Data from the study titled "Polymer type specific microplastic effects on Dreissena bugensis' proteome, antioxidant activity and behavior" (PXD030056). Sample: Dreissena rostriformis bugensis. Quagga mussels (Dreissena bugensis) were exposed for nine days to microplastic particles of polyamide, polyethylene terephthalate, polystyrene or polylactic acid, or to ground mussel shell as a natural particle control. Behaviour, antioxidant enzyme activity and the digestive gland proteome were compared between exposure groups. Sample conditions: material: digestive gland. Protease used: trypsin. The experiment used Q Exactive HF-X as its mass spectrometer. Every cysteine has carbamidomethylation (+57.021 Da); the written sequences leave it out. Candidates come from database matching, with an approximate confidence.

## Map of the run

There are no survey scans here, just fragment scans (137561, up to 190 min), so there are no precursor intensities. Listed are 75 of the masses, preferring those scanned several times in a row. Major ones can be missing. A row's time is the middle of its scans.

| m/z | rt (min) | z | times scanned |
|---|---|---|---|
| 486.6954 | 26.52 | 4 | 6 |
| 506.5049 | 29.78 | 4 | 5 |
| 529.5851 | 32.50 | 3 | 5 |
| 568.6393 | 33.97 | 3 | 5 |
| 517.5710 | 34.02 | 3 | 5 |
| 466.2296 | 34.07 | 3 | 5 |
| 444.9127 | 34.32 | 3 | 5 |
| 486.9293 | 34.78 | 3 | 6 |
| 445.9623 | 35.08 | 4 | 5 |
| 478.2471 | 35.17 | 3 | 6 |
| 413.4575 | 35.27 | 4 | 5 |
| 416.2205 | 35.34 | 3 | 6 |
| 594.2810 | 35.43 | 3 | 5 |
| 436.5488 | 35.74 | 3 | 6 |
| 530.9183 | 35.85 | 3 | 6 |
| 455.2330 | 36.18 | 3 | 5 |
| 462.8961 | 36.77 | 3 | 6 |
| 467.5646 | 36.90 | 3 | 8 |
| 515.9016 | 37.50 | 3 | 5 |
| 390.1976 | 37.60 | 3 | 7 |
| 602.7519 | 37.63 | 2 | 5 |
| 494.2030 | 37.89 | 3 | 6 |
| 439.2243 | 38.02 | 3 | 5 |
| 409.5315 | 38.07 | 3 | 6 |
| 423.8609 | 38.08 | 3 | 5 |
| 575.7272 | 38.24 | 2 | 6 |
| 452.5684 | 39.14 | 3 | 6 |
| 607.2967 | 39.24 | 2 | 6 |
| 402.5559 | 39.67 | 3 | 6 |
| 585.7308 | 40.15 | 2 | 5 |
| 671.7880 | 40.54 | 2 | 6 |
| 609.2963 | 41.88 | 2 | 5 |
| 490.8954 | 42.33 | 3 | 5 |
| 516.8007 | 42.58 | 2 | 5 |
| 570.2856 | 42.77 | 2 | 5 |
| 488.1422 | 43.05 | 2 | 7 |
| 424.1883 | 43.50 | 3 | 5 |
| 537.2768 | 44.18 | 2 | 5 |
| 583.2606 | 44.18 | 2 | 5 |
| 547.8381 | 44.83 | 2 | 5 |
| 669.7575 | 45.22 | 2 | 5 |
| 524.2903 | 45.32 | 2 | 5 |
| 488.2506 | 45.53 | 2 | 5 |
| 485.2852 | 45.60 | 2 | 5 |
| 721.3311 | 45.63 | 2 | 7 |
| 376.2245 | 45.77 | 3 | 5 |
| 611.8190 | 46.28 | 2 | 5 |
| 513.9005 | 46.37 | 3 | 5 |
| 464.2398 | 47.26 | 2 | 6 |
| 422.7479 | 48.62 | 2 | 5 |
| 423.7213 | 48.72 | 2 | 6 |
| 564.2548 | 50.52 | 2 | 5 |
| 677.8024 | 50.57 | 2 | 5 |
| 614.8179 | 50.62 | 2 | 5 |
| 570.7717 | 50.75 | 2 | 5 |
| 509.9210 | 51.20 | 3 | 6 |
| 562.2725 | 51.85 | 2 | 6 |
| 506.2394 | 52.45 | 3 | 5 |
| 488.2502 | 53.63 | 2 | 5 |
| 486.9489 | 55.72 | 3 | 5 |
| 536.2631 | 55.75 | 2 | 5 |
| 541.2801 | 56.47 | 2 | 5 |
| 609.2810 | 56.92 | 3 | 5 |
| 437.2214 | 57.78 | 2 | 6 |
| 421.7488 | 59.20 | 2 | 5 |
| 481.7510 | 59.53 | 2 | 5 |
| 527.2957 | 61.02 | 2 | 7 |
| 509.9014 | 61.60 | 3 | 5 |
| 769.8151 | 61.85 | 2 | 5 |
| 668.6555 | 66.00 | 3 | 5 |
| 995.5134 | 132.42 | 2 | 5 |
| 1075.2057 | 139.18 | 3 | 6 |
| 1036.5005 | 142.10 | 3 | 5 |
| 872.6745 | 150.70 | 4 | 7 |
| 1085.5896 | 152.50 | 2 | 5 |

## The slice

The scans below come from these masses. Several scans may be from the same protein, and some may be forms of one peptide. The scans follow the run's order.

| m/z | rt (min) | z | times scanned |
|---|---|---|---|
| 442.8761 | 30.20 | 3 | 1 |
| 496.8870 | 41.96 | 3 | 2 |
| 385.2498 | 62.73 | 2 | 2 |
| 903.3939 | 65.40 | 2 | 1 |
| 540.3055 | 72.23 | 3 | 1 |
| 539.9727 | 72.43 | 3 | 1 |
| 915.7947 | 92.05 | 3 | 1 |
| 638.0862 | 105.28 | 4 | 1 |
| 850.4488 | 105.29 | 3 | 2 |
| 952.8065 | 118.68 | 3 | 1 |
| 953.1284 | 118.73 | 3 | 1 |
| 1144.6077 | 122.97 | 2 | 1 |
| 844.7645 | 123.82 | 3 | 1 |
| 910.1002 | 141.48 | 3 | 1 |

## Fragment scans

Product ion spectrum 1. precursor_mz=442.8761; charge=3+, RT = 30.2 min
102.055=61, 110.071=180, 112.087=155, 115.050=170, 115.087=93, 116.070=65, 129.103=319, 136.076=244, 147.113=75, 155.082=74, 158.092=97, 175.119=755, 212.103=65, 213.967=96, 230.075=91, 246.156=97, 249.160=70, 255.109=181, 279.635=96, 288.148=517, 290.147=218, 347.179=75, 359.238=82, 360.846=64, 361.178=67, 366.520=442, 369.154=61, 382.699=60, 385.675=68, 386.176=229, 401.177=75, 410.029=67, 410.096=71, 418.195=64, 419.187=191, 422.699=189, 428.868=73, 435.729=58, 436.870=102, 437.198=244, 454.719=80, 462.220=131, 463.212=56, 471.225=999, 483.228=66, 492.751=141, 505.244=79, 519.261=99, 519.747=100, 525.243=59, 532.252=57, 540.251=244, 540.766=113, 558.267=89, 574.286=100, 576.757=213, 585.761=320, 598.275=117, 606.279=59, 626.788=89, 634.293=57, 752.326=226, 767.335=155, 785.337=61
Fragment assignments:
mz,ion
102.055,immonium E
112.087,immonium R-NH3
115.050,b2
155.082,internal PG
158.092,y1-NH3
175.119,y1
230.075,b3
279.635,y4-NH3(2+)
288.148,y4(2+)
290.147,y2
366.520,y9(3+)
369.154,b4-NH3
385.675,y6-NH3(2+)
386.176,b4
401.177,y3-H2O
419.187,y3
422.699,y7(2+)
436.870,p-H2O(3+)
437.198,p-NH3(3+)
454.719,b9(2+)
462.220,y8-H2O(2+)
471.225,y8(2+)
483.228,b5
540.251,b6
540.766,y9-NH3(2+)
558.267,y4-NH3
576.757,b11(2+)
598.275,y10-NH3(2+)
626.788,y11-NH3(2+)
752.326,b8
Candidate sequences:
  GGDRPGPDREDR (confidence 0.99)
From: RRM domain-containing protein (DPMN_076466, A0A9D4BQJ2, Dreissena polymorpha)

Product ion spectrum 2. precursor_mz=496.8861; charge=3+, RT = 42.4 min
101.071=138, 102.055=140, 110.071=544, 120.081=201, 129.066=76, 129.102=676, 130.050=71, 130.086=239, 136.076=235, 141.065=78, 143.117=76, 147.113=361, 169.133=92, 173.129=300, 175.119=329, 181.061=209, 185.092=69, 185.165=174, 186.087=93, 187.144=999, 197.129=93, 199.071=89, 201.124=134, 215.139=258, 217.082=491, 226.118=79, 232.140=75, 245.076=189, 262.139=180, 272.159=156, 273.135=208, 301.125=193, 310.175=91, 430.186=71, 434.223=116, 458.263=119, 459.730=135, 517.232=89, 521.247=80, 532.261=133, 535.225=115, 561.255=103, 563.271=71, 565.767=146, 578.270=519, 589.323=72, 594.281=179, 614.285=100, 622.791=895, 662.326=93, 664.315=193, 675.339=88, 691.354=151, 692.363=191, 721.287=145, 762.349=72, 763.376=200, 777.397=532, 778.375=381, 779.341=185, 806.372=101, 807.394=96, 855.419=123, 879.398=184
Fragment assignments:
mz,ion
102.055,immonium E
175.119,y1
217.082,a2
245.076,b2
459.730,y7(2+)
532.261,y4
565.767,y9(2+)
594.281,y10(2+)
622.791,y11(2+)
762.349,y6
Candidate sequences:
  DEGGPDRTEGNWR (confidence 0.99)
From: RRM domain-containing protein (DPMN_076466, A0A9D4BQJ2, Dreissena polymorpha)

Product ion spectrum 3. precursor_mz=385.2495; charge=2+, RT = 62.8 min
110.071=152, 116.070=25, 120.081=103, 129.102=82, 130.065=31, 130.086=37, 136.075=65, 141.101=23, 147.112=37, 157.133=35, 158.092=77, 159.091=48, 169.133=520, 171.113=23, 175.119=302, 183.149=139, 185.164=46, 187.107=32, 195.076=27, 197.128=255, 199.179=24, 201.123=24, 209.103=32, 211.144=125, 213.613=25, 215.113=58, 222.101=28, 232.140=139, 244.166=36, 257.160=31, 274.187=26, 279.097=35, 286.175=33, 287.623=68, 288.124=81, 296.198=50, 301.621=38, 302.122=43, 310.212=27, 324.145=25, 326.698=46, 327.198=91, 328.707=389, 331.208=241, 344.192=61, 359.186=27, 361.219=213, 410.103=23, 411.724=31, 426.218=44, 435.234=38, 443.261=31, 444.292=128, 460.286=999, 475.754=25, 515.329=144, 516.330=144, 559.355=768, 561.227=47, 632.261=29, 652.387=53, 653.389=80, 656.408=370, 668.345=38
Fragment assignments:
mz,ion
158.092,y1-NH3
169.133,internal PV-CO
175.119,y1
183.149,a2
187.107,internal VS
197.128,internal PV
211.144,b2
257.160,y2-NH3
274.187,y2
286.175,internal VVS
296.198,internal PVV
310.212,b3
328.707,y6(2+)
344.192,y3-NH3
361.219,y3
443.261,y4-NH3
460.286,y4
559.355,y5
656.408,y6
Candidate sequences:
  LPVVSVR (confidence 0.99)
From: RRM domain-containing protein (DPMN_076466, A0A9D4BQJ2, Dreissena polymorpha)

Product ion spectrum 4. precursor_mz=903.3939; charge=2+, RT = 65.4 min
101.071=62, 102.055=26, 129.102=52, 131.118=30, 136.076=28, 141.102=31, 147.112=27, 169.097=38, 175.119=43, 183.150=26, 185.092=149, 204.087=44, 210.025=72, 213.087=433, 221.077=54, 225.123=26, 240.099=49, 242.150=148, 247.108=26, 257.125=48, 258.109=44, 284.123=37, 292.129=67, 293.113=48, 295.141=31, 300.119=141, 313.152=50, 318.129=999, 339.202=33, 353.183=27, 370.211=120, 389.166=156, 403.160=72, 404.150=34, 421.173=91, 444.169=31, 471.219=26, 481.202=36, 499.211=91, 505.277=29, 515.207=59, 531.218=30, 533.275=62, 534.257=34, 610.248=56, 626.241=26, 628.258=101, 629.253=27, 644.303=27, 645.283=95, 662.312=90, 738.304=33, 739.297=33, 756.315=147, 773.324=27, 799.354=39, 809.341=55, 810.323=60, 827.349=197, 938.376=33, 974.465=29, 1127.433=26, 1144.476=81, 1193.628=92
Fragment assignments:
mz,ion
101.071,immonium Q
102.055,immonium E
136.076,immonium Y
141.102,internal AP-CO
169.097,internal AP
185.092,internal PS
213.087,internal PD
221.077,y2
225.123,b2-NH3
240.099,internal EQ-H2O
242.150,b2
257.125,internal QQ
258.109,internal EQ
284.123,internal APD
292.129,internal QY
293.113,internal YE
295.141,internal PSQ-H2O
300.119,y3-H2O
313.152,internal PSQ
318.129,y3
353.183,b3-NH3
370.211,b3
389.166,y4
403.160,internal QYE-H2O
421.173,internal QYE
444.169,internal QGEE
499.211,y5-H2O
505.277,a4
533.275,b4
628.258,y6-H2O
644.303,b5-H2O
645.283,b5-NH3
662.312,b5
974.465,b8
1144.476,y11
Candidate sequences:
  LQQYEPSQGEEQAPDS (confidence 0.99)
From: c-Myc-binding protein (DPMN_044964, A0A9D4D456, Dreissena polymorpha)

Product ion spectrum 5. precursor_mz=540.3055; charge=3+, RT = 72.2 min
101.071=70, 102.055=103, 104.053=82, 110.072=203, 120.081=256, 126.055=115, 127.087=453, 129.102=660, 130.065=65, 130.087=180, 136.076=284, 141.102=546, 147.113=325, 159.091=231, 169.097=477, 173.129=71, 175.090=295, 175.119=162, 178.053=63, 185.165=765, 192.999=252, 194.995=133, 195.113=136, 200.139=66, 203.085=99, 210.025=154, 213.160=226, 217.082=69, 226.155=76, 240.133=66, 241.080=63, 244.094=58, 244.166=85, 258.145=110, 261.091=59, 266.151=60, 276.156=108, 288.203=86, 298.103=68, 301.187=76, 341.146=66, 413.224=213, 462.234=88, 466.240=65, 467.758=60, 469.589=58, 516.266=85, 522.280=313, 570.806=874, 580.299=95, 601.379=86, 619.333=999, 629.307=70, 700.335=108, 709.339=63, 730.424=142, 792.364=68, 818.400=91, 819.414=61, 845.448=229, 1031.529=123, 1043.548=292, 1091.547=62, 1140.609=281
Fragment assignments:
mz,ion
102.055,immonium E
129.102,y1-H2O
130.087,y1-NH3
141.102,internal PA-CO
147.113,y1
159.091,immonium W
169.097,internal PA
185.165,a2
195.113,internal PP
213.160,b2
226.155,internal PK
244.094,internal EN
258.145,y2-H2O
266.151,internal PAP
276.156,y2
462.234,y3
522.280,y8(2+)
570.806,y9(2+)
619.333,y10(2+)
818.400,y6
1043.548,y8
1140.609,y9
Candidate sequences:
  LVPAPPPKENIWEK via the M+1 peak (confidence 0.99)
From: RRM domain-containing protein (DPMN_076466, A0A9D4BQJ2, Dreissena polymorpha)

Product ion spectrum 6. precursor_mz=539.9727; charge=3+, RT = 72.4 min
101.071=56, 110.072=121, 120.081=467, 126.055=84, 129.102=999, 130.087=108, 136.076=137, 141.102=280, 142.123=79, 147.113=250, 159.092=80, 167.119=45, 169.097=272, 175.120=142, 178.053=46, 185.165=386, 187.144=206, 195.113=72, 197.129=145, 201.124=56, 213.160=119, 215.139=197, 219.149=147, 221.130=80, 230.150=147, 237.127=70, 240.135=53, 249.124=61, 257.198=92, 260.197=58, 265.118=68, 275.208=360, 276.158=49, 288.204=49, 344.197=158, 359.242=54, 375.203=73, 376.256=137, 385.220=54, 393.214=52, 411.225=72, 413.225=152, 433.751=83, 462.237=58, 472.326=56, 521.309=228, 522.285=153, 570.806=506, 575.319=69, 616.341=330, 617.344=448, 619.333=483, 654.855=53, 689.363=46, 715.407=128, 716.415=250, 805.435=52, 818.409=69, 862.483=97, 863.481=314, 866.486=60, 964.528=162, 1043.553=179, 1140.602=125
Fragment assignments:
mz,ion
129.102,y1-H2O
130.087,y1-NH3
147.113,y1
159.092,immonium W
185.165,a2
213.160,b2
276.158,y2
462.237,y3
522.285,y8(2+)
570.806,y9(2+)
575.319,y4
619.333,y10(2+)
654.855,y11(2+)
689.363,y5
818.409,y6
1043.553,y8
1140.602,y9
Candidate sequences:
  LVPAPPPKENIWEK (confidence 0.99)
From: RRM domain-containing protein (DPMN_076466, A0A9D4BQJ2, Dreissena polymorpha)

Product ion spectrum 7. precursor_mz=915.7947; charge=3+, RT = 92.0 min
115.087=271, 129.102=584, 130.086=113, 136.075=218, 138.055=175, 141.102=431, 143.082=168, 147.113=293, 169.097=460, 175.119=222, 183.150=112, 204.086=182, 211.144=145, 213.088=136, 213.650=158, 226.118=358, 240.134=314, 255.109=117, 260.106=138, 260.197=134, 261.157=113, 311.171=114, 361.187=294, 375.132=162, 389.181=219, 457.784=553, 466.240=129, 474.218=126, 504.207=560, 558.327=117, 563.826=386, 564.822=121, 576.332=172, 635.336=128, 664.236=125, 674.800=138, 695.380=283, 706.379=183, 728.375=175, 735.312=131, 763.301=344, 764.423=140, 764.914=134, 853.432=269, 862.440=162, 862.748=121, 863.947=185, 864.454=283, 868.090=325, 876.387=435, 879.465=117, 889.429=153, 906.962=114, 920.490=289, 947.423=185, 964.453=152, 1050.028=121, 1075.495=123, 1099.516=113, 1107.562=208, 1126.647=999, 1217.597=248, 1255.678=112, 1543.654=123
Fragment assignments: no assignments
Candidate sequences: not identified

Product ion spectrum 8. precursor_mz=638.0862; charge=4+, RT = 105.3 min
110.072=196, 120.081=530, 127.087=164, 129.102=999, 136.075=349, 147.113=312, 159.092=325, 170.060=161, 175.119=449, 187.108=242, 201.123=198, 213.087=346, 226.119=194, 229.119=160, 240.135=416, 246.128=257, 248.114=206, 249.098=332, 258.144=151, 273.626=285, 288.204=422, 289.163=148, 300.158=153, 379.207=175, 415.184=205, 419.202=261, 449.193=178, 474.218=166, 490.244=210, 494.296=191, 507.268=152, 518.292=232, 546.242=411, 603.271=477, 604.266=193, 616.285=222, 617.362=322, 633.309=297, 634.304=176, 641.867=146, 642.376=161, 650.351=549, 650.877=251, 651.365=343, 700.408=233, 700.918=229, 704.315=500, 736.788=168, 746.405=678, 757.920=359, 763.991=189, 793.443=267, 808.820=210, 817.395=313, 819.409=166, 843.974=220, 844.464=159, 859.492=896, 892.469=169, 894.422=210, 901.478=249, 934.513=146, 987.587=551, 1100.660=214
Fragment assignments:
mz,ion
110.072,immonium H
175.119,y1
201.123,internal VT
213.087,internal PD
229.119,internal VE
248.114,b2-H2O
249.098,b2-NH3
288.204,y2
300.158,internal VEA
379.207,b3
415.184,internal ADVE
419.202,b4-NH3
474.218,b10-NH3(2+)
490.244,b5-NH3
494.296,y8(2+)
507.268,b5
518.292,y4
616.285,b13-H2O(2+)
617.362,y5
633.309,b7-H2O
634.304,b7-NH3
641.867,y11-H2O(2+)
642.376,y11-NH3(2+)
650.877,y11(2+)
700.408,y12(2+)
746.405,y6
757.920,y13(2+)
793.443,y14(2+)
843.974,y15(2+)
859.492,y7
892.469,y16-H2O(2+)
901.478,y16(2+)
987.587,y8
1100.660,y9
Candidate sequences:
  QHLGASGPDTADVEALKLEVTELR (confidence 0.99)
From: c-Myc-binding protein (DPMN_044964, A0A9D4D456, Dreissena polymorpha)

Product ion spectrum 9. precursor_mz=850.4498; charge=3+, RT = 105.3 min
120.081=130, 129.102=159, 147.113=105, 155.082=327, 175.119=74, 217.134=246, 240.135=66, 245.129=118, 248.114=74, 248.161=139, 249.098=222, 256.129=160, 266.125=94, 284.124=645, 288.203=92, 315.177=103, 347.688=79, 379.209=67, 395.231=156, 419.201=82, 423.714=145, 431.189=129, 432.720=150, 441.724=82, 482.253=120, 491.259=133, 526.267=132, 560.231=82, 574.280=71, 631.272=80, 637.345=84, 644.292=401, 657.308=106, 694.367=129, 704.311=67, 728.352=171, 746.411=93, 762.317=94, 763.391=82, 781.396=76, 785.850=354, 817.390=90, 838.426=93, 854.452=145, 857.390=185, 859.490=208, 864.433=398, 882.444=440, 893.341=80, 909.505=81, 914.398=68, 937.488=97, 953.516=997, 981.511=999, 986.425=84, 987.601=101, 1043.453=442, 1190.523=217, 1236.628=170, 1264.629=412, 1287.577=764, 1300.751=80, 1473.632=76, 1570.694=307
The same neutral mass as scan 8, at another charge and at about the same time. Recurring here: scan 8's b3, y1, y2, y6 and y7.
Fragment assignments:
mz,ion
175.119,y1
245.129,b5-H2O(2+)
248.114,b2-H2O
249.098,b2-NH3
266.125,b2
288.203,y2
379.209,b3
419.201,b4-NH3
746.411,y6
859.490,y7
1300.751,y11
Candidate sequences:
  QHLGASGPDTADVEALKLEVTELR (confidence 0.90)
From: c-Myc-binding protein (DPMN_044964, A0A9D4D456, Dreissena polymorpha)

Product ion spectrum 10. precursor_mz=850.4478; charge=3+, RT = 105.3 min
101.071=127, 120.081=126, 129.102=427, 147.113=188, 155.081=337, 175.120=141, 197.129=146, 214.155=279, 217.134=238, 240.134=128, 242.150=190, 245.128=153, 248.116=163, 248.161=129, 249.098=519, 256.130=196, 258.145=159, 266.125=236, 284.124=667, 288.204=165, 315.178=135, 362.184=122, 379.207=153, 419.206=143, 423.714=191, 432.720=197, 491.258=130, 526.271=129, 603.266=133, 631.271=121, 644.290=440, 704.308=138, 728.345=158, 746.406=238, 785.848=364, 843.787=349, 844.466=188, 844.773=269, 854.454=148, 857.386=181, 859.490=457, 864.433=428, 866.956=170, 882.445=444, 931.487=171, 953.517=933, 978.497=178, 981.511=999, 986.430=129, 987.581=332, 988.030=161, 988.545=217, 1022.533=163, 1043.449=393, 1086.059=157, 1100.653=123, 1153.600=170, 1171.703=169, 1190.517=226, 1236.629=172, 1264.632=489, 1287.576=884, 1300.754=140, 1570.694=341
The same neutral mass as scan 8, in a different charge state and at about the same time. Recurring here: scan 8's b3, y1, y2, y6, y7, y8 and y9.
Fragment assignments:
mz,ion
101.071,a1
175.120,y1
242.150,internal LGA
245.128,b5-H2O(2+)
248.116,b2-H2O
249.098,b2-NH3
266.125,b2
288.204,y2
362.184,b3-NH3
379.207,b3
419.206,b4-NH3
746.406,y6
844.773,p-NH3(3+)
859.490,y7
987.581,y8
1086.059,y21(2+)
1100.653,y9
1171.703,y10
1300.754,y11
Candidate sequences:
  QHLGASGPDTADVEALKLEVTELR (confidence 0.90)
From: c-Myc-binding protein (DPMN_044964, A0A9D4D456, Dreissena polymorpha)

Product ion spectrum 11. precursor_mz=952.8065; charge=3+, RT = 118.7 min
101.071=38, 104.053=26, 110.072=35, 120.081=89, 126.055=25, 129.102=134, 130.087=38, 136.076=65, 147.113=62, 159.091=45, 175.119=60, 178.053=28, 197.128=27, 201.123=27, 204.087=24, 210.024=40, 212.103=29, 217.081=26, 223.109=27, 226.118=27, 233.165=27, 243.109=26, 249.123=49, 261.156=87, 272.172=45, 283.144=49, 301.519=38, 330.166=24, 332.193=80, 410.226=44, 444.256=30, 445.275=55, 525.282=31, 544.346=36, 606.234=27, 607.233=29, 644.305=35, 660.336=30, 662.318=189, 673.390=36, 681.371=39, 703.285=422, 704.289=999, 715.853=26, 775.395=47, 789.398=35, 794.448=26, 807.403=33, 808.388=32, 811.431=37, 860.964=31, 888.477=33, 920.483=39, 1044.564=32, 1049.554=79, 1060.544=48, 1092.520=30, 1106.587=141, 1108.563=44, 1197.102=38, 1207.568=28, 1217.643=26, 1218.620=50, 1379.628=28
Fragment assignments:
mz,ion
101.071,immonium Q
104.053,immonium M
120.081,immonium F
129.102,y1-H2O
130.087,y1-NH3
136.076,immonium Y
147.113,y1
212.103,internal GPG
243.109,internal AGN
261.156,y2
330.166,internal LTD
332.193,y3
444.256,b4
445.275,y4
525.282,y10(2+)
544.346,y5
660.336,b6
789.398,b7-H2O
794.448,y7
807.403,b7
920.483,b8
1049.554,y10
1106.587,y11
1379.628,b13
Candidate sequences:
  KMALTDFLSDEAGNQQGPGTSYVLANK via the M+1 peak (confidence 0.95)
From: RRM domain-containing protein (DPMN_076466, A0A9D4BQJ2, Dreissena polymorpha)

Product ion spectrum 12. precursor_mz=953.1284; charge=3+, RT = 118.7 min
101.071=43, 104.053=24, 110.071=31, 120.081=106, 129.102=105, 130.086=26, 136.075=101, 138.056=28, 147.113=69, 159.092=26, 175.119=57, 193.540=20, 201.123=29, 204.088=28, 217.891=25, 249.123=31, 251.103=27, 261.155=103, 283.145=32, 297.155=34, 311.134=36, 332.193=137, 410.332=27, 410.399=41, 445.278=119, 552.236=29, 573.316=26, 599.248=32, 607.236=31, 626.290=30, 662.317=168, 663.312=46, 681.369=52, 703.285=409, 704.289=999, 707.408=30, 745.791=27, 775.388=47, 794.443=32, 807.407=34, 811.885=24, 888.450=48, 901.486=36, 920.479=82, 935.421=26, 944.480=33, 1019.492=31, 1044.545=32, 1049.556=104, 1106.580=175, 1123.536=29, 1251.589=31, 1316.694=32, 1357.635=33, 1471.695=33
Fragment assignments:
mz,ion
101.071,immonium Q
104.053,immonium M
120.081,immonium F
129.102,y1-H2O
130.086,y1-NH3
136.075,immonium Y
147.113,y1
261.155,y2
332.193,y3
445.278,y4
626.290,b11(2+)
707.408,y6
794.443,y7
807.407,b7
811.885,b15(2+)
920.479,b8
1049.556,y10
1106.580,y11
1251.589,b11
Candidate sequences:
  KMALTDFLSDEAGN[+0.9840]QQGPGTSYVLANK via the M+1 peak (confidence 0.60)
  KMALTDFLSDEAGNQ[+0.9840]QGPGTSYVLANK via the M+1 peak (confidence 0.20)
  KMALTDFLSDEAGNQQ[+0.9840]GPGTSYVLANK via the M+1 peak (confidence 0.10)
From: RRM domain-containing protein (DPMN_076466, A0A9D4BQJ2, Dreissena polymorpha)

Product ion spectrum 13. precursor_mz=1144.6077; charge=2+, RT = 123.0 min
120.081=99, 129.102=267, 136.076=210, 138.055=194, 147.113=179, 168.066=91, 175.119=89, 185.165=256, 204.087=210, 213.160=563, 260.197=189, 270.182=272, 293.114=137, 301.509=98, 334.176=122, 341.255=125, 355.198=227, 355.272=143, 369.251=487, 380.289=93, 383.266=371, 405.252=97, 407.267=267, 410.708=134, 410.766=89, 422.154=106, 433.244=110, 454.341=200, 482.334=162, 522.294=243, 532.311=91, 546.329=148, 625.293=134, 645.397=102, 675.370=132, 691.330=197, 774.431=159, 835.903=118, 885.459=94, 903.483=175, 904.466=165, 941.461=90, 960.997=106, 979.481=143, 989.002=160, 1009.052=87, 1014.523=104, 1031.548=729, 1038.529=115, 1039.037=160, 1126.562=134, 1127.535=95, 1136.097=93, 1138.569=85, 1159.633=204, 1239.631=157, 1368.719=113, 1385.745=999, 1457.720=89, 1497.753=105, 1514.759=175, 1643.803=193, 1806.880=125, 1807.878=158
Fragment assignments:
mz,ion
120.081,immonium F
129.102,y1-H2O
136.076,immonium Y
147.113,y1
185.165,a2
213.160,b2
260.197,y2
270.182,internal LVG
293.114,internal YE
334.176,internal GLY
341.255,a4
355.198,internal PEK
369.251,b4
383.266,internal LVGL
407.267,y3
422.154,internal YEE
433.244,internal VGLY
454.341,a5
482.334,b5
522.294,y4
625.293,internal PNNALD
645.397,b6
774.431,b7
885.459,b8-H2O
903.483,b8
989.002,y17(2+)
1014.523,y9-NH3
1031.548,y9
1038.529,y18(2+)
1039.037,y18(2+) M+1
1136.097,p-NH3(2+)
1159.633,y10
1368.719,y12-NH3
1385.745,y12
1497.753,y13-NH3
1643.803,y14
1806.880,y15
1807.878,y15 M+1
Candidate sequences:
  VLVGLYEEPEKPNNALDFLK (confidence 0.99)
From: c-Myc-binding protein (DPMN_044964, A0A9D4D456, Dreissena polymorpha)

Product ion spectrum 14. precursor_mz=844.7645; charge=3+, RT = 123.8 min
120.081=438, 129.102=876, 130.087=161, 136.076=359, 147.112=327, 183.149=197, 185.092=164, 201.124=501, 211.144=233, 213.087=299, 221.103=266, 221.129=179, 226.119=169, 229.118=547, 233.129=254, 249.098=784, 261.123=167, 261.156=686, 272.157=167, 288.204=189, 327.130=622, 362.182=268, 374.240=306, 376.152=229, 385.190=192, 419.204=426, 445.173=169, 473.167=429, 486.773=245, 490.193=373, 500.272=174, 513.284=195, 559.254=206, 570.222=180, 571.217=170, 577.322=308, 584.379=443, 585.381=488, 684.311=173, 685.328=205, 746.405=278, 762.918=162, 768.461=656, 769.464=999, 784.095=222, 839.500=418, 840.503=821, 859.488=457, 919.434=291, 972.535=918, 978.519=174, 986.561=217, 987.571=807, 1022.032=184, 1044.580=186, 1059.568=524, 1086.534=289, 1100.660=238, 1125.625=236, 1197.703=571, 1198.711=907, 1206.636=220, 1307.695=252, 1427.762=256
Compared with scan 8, this peptide measures about 17.04 Da lighter. Recurring here: scan 8's y2, y6, y7 and y9.
Fragment assignments:
mz,ion
221.103,a2
249.098,b2
288.204,y2
362.182,b3
419.204,b4
746.405,y6
859.488,y7
978.519,y18(2+)
1022.032,y19(2+)
1100.660,y9
Candidate sequences:
  [-17.0265]-QHLGASGPDTADVEALKLEVTELR (confidence 0.90)
From: c-Myc-binding protein (DPMN_044964, A0A9D4D456, Dreissena polymorpha)
Apparently also in the isolation window: VETGILKPGMVVTFSPANITTEVK, charge 3, m/z 844.46; its peaks: y1 147.112, b2 229.118, b5 500.272, y5 577.322, y9 972.535, y10 1059.568, y11 1206.636

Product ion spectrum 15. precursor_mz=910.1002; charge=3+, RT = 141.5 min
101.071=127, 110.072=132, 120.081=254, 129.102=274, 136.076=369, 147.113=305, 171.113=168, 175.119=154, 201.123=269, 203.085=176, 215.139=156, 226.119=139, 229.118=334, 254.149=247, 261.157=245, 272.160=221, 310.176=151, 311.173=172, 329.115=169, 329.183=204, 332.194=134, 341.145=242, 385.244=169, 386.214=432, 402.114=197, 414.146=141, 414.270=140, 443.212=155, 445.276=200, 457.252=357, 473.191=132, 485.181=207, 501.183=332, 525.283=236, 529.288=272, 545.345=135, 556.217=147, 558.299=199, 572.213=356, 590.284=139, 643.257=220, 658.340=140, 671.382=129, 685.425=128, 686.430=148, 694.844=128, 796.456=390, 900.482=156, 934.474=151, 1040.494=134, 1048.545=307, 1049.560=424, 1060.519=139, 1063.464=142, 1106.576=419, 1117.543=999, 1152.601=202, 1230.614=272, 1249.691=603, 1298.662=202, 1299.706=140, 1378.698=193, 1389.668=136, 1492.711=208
Fragment assignments:
mz,ion
101.071,immonium Q
120.081,immonium F
129.102,y1-H2O
136.076,immonium Y
147.113,y1
203.085,b2
261.157,y2
332.194,y3
445.276,y4
525.283,y10(2+)
1049.560,y10
1106.576,y11
Candidate sequences:
  MALTDFLSDEAGNQQGPGTSYVLANK via the M+1 peak (confidence 0.55)
  MALTDFLSDEAGN[+0.9840]QQGPGTSYVLANK (confidence 0.25)
  MALTDFLSDEAGNQ[+0.9840]QGPGTSYVLANK (confidence 0.05)
Either deamidation, or the instrument picked a heavier isotope.
From: RRM domain-containing protein (DPMN_076466, A0A9D4BQJ2, Dreissena polymorpha)

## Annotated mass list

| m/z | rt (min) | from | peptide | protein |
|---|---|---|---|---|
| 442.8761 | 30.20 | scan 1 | GGDRPGPDREDR | RRM domain-containing protein (A0A9D4BQJ2) |
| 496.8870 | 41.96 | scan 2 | DEGGPDRTEGNWR | RRM domain-containing protein (A0A9D4BQJ2) |
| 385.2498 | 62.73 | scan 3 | LPVVSVR | RRM domain-containing protein (A0A9D4BQJ2) |
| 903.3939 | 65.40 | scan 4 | LQQYEPSQGEEQAPDS | c-Myc-binding protein (A0A9D4D456) |
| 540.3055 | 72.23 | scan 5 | LVPAPPPKENIWEK via the M+1 peak | RRM domain-containing protein (A0A9D4BQJ2) |
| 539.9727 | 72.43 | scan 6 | LVPAPPPKENIWEK | RRM domain-containing protein (A0A9D4BQJ2) |
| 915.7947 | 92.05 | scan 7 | no label | - |
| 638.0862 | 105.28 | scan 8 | QHLGASGPDTADVEALKLEVTELR | c-Myc-binding protein (A0A9D4D456) |
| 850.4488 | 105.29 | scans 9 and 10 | QHLGASGPDTADVEALKLEVTELR | c-Myc-binding protein (A0A9D4D456) |
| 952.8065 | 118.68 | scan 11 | KMALTDFLSDEAGNQQGPGTSYVLANK via the M+1 peak | RRM domain-containing protein (A0A9D4BQJ2) |
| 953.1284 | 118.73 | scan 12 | KMALTDFLSDEAGN[+0.9840]QQGPGTSYVLANK via the M+1 peak (uncertain) | RRM domain-containing protein (A0A9D4BQJ2) |
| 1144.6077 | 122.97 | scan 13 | VLVGLYEEPEKPNNALDFLK | c-Myc-binding protein (A0A9D4D456) |
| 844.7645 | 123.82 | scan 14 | [-17.0265]-QHLGASGPDTADVEALKLEVTELR | c-Myc-binding protein (A0A9D4D456) |
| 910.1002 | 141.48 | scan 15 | MALTDFLSDEAGNQQGPGTSYVLANK via the M+1 peak (uncertain) | RRM domain-containing protein (A0A9D4BQJ2) |

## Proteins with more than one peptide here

- Scans 1, 2, 3, 5, 6, 11, 12 and 15: 6 peptides of RRM domain-containing protein (DPMN_076466, A0A9D4BQJ2, Dreissena polymorpha). These scans cover residues 13-39, 114-120, 184-196, 366-377 and 568-581 of its 729 residues.
- Scans 4, 8, 9, 10, 13 and 14: 3 peptides of c-Myc-binding protein (DPMN_044964, A0A9D4D456, Dreissena polymorpha). These scans cover residues 30-73 and 90-105 of its 105 residues.